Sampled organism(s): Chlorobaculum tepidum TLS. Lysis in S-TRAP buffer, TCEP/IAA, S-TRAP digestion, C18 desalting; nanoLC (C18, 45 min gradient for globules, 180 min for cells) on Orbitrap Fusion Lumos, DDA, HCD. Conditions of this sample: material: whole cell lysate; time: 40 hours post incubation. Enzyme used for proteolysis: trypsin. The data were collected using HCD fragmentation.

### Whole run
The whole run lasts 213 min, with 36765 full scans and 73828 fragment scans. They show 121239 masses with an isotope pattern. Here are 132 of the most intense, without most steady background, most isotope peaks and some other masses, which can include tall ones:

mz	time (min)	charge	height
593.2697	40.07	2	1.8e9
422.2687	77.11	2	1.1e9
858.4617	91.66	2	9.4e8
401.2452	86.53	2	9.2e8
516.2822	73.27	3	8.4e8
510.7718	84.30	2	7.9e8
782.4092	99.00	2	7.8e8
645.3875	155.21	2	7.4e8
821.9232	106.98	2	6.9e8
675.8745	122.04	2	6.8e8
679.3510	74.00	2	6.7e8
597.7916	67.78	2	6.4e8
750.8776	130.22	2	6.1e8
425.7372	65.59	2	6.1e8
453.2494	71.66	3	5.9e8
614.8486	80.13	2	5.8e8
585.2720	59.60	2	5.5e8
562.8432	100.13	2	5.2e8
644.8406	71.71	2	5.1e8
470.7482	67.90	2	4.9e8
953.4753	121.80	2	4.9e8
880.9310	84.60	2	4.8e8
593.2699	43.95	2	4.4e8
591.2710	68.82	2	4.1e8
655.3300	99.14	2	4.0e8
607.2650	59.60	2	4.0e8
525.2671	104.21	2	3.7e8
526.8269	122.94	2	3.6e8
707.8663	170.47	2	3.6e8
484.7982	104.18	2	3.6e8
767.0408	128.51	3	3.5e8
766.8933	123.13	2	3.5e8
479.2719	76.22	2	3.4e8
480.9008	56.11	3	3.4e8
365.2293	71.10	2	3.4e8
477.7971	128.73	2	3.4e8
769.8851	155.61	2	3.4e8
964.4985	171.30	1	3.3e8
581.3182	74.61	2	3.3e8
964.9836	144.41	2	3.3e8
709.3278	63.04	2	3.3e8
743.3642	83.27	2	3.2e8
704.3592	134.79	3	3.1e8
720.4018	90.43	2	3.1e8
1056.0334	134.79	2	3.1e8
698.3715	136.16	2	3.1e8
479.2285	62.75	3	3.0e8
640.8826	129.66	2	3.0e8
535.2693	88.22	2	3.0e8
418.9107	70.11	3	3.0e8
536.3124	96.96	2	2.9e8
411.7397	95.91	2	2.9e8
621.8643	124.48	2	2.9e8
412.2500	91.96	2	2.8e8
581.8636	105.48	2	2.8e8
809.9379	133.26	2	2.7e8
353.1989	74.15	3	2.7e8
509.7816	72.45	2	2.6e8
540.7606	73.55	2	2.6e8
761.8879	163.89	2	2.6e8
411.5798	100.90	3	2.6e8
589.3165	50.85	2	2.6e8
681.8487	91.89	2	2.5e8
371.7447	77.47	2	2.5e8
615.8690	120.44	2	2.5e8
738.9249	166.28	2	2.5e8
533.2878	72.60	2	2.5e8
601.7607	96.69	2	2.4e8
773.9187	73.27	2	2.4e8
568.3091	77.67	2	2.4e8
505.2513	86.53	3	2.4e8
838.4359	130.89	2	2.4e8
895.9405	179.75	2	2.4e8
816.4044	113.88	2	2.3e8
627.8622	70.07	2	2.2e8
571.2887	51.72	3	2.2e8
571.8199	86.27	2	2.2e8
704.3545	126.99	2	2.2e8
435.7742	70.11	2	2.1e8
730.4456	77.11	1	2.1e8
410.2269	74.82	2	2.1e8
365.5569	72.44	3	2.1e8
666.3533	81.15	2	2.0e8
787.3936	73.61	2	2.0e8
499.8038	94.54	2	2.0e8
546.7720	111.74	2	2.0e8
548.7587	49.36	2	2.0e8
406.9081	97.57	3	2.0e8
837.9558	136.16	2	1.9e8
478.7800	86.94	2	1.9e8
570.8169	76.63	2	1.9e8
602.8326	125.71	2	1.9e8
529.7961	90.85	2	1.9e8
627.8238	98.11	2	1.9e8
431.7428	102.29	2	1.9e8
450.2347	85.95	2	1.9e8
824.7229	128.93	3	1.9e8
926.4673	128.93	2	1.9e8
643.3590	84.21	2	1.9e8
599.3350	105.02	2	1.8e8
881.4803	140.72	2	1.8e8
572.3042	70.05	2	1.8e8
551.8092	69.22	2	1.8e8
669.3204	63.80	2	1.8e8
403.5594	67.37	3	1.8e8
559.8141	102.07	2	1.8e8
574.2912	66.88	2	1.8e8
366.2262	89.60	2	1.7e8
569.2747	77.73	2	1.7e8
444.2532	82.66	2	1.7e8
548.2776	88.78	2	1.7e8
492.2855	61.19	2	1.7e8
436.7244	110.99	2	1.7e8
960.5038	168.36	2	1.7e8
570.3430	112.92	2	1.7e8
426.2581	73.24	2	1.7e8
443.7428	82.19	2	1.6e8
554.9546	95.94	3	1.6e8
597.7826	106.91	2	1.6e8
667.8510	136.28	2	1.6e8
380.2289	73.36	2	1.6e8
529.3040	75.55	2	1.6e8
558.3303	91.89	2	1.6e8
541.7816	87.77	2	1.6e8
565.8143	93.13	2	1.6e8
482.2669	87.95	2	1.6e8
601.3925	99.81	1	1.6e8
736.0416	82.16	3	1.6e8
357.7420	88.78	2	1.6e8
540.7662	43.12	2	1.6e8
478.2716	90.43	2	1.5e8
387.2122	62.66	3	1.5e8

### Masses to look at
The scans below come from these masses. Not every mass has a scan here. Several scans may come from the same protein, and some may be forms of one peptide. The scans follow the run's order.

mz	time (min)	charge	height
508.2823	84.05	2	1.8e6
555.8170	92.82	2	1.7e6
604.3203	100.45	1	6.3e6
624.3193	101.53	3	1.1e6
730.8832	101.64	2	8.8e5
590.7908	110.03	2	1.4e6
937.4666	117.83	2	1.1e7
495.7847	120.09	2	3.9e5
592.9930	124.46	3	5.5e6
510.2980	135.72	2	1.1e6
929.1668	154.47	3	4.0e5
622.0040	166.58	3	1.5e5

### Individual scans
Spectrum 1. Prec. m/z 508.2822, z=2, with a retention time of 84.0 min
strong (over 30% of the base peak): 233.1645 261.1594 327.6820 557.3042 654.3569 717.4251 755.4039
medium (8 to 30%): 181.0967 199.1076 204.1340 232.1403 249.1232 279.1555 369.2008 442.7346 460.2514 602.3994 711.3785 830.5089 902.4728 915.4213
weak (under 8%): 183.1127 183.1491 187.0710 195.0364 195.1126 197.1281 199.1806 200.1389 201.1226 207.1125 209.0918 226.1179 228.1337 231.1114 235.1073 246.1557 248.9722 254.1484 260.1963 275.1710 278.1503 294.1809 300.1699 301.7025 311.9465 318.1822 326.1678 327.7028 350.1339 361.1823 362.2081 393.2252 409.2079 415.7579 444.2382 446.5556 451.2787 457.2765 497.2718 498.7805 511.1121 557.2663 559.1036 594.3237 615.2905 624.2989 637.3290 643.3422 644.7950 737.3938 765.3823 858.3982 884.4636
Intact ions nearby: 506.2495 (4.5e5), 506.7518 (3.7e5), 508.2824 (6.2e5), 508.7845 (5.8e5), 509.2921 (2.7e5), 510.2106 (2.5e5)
Ions assigned: 232.1403 -> y2, 361.1823 -> y3, 460.2514 -> y4, 557.3042 -> y5, 279.1555 -> y5²⁺, 654.3569 -> y6, 327.6820 -> y6²⁺, 755.4039 -> y7, 902.4728 -> y8, 261.1594 -> b2, 362.2081 -> b3, 637.3290 -> y6-NH3, 737.3938 -> y7-H2O, 369.2008 -> y7-H2O²⁺, 884.4636 -> y8-H2O, 442.7346 -> y8-H2O²⁺, 233.1645 -> a2, 181.0967 -> internal TP-H2O, 187.0710 -> internal EG, 195.1126 -> internal PP, 197.1281 -> internal PV, 199.1076 -> internal TP, 231.1114 -> internal FT-H2O, 249.1232 -> internal FT, 294.1809 -> internal PPV
Proposed peptides: {"IFTPPVEGR": 0.99}
Likely co-fragmented peptide: VGSFSFDAGK (2+, m/z 507.75): 204.1340 -> y2, 275.1710 -> y3, 624.2989 -> y6, 858.3982 -> y8, 915.4213 -> y9

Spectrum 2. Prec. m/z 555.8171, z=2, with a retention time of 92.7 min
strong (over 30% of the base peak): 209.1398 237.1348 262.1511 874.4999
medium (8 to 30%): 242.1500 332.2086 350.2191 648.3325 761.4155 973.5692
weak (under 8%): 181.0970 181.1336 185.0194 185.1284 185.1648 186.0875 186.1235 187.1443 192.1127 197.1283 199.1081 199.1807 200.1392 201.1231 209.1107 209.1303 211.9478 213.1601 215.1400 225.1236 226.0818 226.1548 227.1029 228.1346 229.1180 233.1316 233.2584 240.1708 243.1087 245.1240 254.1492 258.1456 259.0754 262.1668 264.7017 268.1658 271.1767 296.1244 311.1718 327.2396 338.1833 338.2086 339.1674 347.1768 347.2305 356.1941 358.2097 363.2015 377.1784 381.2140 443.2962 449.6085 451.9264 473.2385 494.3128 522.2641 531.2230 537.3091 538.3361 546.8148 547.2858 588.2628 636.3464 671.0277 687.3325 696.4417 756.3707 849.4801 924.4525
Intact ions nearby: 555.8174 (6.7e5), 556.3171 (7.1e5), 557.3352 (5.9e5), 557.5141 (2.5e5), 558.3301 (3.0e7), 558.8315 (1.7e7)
Ions assigned: 262.1511 -> y2, 377.1784 -> y3, 547.2858 -> y5, 648.3325 -> y6, 761.4155 -> y7, 381.2140 -> y7²⁺, 874.4999 -> y8, 973.5692 -> y9, 237.1348 -> b2, 350.2191 -> b3, 849.4801 -> b8, 245.1240 -> y2-NH3, 473.2385 -> y4-NH3, 332.2086 -> b3-H2O, 209.1398 -> a2, 546.8148 -> prec-H2O²⁺, 185.1648 -> internal VL-CO, 187.1443 -> internal LT-CO, 197.1283 -> internal LT-H2O, 201.1231 -> internal ID-CO, 213.1601 -> internal VL, 215.1400 -> internal LT, 229.1180 -> internal ID
Proposed peptides: {"HVLLTGIDSR": 0.99}

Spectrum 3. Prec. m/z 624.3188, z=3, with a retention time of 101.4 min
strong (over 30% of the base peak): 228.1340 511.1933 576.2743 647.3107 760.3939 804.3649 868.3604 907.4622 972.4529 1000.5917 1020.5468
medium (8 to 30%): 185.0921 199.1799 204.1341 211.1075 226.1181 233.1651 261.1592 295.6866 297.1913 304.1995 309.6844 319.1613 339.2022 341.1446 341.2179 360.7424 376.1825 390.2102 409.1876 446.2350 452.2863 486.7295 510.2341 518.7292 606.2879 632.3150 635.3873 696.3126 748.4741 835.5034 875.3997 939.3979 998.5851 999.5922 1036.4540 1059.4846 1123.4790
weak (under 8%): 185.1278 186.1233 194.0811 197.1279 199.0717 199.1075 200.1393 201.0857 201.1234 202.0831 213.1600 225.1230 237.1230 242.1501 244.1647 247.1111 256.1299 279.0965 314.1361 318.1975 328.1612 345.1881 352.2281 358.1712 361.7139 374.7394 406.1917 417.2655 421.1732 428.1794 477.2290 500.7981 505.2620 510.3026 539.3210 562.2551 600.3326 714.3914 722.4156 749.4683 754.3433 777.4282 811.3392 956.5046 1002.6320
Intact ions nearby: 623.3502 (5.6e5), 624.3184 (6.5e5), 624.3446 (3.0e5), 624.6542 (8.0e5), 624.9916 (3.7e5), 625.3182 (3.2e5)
Ions assigned: 409.1876 -> y3, 510.2341 -> y4, 696.3126 -> y5, 811.3392 -> y6, 868.3604 -> y7, 939.3979 -> y8, 1036.4540 -> y9, 518.7292 -> y9²⁺, 1123.4790 -> y10, 297.1913 -> b3, 635.3873 -> b6, 318.1975 -> b6²⁺, 748.4741 -> b7, 374.7394 -> b7²⁺, 835.5034 -> b8, 345.1881 -> y3-CH4SO, 446.2350 -> y4-CH4SO, 632.3150 -> y5-CH4SO, 804.3649 -> y7-CH4SO, 875.3997 -> y8-CH4SO, 972.4529 -> y9-CH4SO, 486.7295 -> y9-CH4SO²⁺, 1059.4846 -> y10-CH4SO, 309.6844 -> b6-NH3²⁺
Proposed peptides: {"PAKPQLISPAGDWTSM(+15.99)R": 0.99}
Likely co-fragmented peptide: VQLFIAGESQR (2+, m/z 624.34): 228.1340 -> b2, 341.2179 -> b3, 390.2102 -> y3, 576.2743 -> y5, 647.3107 -> y6, 760.3939 -> y7, 907.4622 -> y8, 1020.5468 -> y9

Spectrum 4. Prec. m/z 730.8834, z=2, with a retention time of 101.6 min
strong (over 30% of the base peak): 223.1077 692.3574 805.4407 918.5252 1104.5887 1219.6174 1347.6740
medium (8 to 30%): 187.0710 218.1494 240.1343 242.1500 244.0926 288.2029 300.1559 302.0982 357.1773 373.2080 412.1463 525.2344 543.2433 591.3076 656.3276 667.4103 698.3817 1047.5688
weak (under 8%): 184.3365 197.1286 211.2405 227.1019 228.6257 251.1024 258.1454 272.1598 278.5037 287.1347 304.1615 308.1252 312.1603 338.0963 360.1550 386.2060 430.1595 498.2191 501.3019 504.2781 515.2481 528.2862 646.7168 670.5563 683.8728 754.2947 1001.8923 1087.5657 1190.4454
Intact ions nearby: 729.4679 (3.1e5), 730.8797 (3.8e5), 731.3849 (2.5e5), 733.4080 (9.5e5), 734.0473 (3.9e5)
Ions assigned: 304.1615 -> y2, 504.2781 -> y4, 591.3076 -> y5, 692.3574 -> y6, 805.4407 -> y7, 918.5252 -> y8, 1047.5688 -> y9, 1104.5887 -> y10, 1219.6174 -> y11, 1347.6740 -> y13, 242.1500 -> b3, 357.1773 -> b4, 543.2433 -> b6, 656.3276 -> b7, 287.1347 -> y2-NH3, 386.2060 -> y3-NH3, 1087.5657 -> y10-NH3, 525.2344 -> b6-H2O, 515.2481 -> a6, 187.0710 -> internal AD, 244.0926 -> internal GAD, 300.1559 -> internal GEL, 302.0982 -> internal DGE
Proposed peptides: {"IGADGELITSTVER": 0.99}

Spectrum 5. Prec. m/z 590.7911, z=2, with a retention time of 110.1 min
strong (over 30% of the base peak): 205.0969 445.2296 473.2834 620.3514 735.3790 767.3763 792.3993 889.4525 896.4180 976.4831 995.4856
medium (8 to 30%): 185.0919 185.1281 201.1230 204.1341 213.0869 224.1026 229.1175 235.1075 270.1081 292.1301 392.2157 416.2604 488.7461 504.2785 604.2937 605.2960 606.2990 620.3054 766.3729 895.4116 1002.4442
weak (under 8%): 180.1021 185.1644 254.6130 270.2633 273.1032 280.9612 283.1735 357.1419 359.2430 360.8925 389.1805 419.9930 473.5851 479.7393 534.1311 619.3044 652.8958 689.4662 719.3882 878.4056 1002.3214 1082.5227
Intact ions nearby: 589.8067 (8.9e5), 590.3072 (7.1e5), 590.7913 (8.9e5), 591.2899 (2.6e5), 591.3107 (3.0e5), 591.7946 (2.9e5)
Ions assigned: 359.2430 -> y3, 416.2604 -> y4, 473.2834 -> y5, 620.3514 -> y6, 735.3790 -> y7, 792.3993 -> y8, 889.4525 -> y9, 445.2296 -> y9²⁺, 976.4831 -> y10, 488.7461 -> y10²⁺, 205.0969 -> b2, 292.1301 -> b3, 389.1805 -> b4, 479.7393 -> y10-H2O²⁺, 185.0919 -> internal SP, 235.1075 -> internal FS, 270.1081 -> internal PGD, 357.1419 -> internal SPGD
Proposed peptides: {"GFSPGDFGGIAR": 0.99}
Likely co-fragmented peptide: ALVEFDESIR (2+, m/z 589.81): 185.1281 -> b2, 504.2785 -> y4, 619.3044 -> y5, 766.3729 -> y6, 895.4116 -> y7

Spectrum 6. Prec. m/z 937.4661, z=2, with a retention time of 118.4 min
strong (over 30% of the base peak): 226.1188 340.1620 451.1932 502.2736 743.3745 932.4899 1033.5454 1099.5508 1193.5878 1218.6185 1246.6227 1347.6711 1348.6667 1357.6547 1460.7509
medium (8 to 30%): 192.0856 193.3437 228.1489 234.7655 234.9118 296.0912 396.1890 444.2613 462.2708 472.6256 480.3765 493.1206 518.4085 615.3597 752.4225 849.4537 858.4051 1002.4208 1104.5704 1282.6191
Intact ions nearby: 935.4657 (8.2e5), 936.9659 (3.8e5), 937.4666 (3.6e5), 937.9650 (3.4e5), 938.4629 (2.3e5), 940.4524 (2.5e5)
Ions assigned: nothing assigned
Proposed peptides: none found

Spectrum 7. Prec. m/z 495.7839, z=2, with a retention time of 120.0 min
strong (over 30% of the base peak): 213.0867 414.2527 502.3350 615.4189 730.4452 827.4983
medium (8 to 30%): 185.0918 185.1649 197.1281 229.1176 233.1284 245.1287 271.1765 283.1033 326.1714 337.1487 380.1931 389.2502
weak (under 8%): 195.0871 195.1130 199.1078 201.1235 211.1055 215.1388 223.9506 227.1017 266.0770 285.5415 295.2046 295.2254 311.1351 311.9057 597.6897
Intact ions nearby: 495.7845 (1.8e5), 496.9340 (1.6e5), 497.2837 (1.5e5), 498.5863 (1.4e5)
Ions assigned: 389.2502 -> y3, 502.3350 -> y4, 615.4189 -> y5, 730.4452 -> y6, 827.4983 -> y7, 414.2527 -> y7²⁺, 271.1765 -> y2-NH3, 233.1284 -> a2, 185.0918 -> internal PD-CO, 197.1281 -> internal IT-H2O, 201.1235 -> internal DL-CO, 213.0867 -> internal PD, 215.1388 -> internal IT, 229.1176 -> internal DL, 326.1714 -> internal PDL
Proposed peptides: {"YPDLITLR": 0.99}

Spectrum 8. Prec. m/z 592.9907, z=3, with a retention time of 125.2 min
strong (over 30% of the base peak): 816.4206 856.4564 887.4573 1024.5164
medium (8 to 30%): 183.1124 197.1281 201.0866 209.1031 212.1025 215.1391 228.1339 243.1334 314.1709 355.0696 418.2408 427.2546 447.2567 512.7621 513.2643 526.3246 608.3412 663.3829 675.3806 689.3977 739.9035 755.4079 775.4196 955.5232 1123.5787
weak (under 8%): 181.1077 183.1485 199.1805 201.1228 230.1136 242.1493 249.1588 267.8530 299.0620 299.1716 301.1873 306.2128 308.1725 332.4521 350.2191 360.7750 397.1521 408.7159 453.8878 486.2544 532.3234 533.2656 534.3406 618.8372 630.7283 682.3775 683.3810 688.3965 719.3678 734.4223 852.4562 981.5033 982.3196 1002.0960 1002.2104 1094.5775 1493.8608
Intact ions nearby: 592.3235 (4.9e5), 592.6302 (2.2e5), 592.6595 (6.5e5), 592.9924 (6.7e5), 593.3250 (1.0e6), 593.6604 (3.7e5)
Ions assigned: 418.2408 -> y4, 533.2656 -> y5, 719.3678 -> y7, 816.4206 -> y8, 408.7159 -> y8²⁺, 887.4573 -> y9, 1024.5164 -> y10, 512.7621 -> y10²⁺, 1123.5787 -> y11, 618.8372 -> y12²⁺, 675.3806 -> y13²⁺, 739.9035 -> y14²⁺, 775.4196 -> y15²⁺, 228.1339 -> b3, 299.1716 -> b4, 181.1077 -> internal HA-CO, 201.0866 -> internal AE, 209.1031 -> internal HA, 215.1391 -> internal EI-CO, 243.1334 -> internal EI, 308.1725 -> internal VHA, 314.1709 -> internal AEI, 350.2191 -> internal LVH, 427.2546 -> internal AEIL, 513.2643 -> y10²⁺ iso1
Proposed peptides: {"AGVAEILVHAPSVDSGVR": 0.99}
Likely co-fragmented peptide: GTAVTFGSFGLK (2+, m/z 592.82): 230.1136 -> b3, 608.3412 -> y6, 755.4079 -> y7, 856.4564 -> y8, 955.5232 -> y9

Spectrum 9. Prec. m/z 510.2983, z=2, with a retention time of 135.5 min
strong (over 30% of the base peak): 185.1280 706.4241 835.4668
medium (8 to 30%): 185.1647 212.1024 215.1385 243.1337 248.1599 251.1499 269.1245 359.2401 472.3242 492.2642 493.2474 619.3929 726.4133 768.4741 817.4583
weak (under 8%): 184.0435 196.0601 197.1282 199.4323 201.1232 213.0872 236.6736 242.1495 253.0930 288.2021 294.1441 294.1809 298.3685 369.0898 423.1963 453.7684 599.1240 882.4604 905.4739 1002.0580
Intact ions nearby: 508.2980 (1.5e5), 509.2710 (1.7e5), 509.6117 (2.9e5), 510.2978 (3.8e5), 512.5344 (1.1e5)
Ions assigned: 288.2021 -> y2, 359.2401 -> y3, 472.3242 -> y4, 619.3929 -> y5, 706.4241 -> y6, 835.4668 -> y7, 185.1280 -> b2, 817.4583 -> y7-H2O, 215.1385 -> internal LE-CO, 243.1337 -> internal LE
Proposed peptides: {"ALESFLALR": 0.99}

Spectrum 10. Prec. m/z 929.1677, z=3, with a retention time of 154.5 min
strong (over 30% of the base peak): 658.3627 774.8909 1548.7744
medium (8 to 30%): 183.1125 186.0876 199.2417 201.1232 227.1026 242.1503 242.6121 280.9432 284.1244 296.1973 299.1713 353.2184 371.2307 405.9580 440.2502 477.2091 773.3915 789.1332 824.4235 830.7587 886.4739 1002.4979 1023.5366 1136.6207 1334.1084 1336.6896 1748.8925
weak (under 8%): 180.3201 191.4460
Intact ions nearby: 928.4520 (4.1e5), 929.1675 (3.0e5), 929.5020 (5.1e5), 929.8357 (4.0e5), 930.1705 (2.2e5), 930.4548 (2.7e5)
Ions assigned: 658.3627 -> y6, 773.3915 -> y7, 886.4739 -> y8, 1023.5366 -> y9, 1136.6207 -> y10, 1336.6896 -> y12, 1548.7744 -> y14, 774.8909 -> y14²⁺, 824.4235 -> y15²⁺, 1748.8925 -> y16, 201.1232 -> b2, 183.1125 -> b2-H2O, 296.1973 -> b3-H2O, 186.0876 -> internal QG, 242.1503 -> internal IQ, 284.1244 -> internal PDA, 299.1713 -> internal IQG, 371.2307 -> internal TGLV, 440.2502 -> internal PATGL
Proposed peptides: {"LSIQGPATGLVTVPDAELHLDGQLANR": 0.90}

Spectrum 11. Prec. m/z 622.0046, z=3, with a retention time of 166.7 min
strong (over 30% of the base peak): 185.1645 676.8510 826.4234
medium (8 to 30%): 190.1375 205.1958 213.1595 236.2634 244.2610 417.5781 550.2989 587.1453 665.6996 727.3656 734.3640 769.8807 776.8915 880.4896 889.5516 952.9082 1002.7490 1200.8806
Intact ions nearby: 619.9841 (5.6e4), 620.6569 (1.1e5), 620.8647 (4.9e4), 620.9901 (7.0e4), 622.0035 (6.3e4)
Ions assigned: 550.2989 -> y4, 676.8510 -> y11²⁺, 734.3640 -> y12²⁺, 769.8807 -> y13²⁺, 826.4234 -> y14²⁺, 213.1595 -> b2, 185.1645 -> a2
Proposed peptides: {"LVLADVDRGFIDFERV": 0.90}

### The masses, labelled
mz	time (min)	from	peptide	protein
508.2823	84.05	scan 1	IFTPPVEGR	Ribonuclease II family protein (Q8KDP5)
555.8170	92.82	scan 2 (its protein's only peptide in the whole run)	HVLLTGIDSR	DUF218 domain-containing protein (Q8KDA8) (rests on one peptide)
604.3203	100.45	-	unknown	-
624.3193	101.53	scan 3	PAKPQLISPAGDWTSM(+15.99)R	prtC
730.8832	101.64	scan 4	IGADGELITSTVER	Ribonuclease II family protein (Q8KDP5)
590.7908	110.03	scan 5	GFSPGDFGGIAR	prtC
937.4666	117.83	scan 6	unknown	-
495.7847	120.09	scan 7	YPDLITLR	Ribonuclease II family protein (Q8KDP5)
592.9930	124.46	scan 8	AGVAEILVHAPSVDSGVR	prtC
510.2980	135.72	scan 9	ALESFLALR	Ribonuclease II family protein (Q8KDP5)
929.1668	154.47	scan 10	LSIQGPATGLVTVPDAELHLDGQLANR	prtC
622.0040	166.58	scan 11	LVLADVDRGFIDFERV	Ribonuclease II family protein (Q8KDP5)

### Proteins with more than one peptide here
- Scans 1, 4, 7, 9 and 11: 5 peptides of Ribonuclease II family protein (CT1000, Q8KDP5). These scans cover residues 148-161, 305-313, 367-374, 446-454 and 472-487 of its 487 residues.
- Scans 3, 5, 8 and 10: 4 peptides of Collagenase (prtC, Q8KB99). These scans cover residues 2-18, 43-54 and 341-385 of its 411 residues.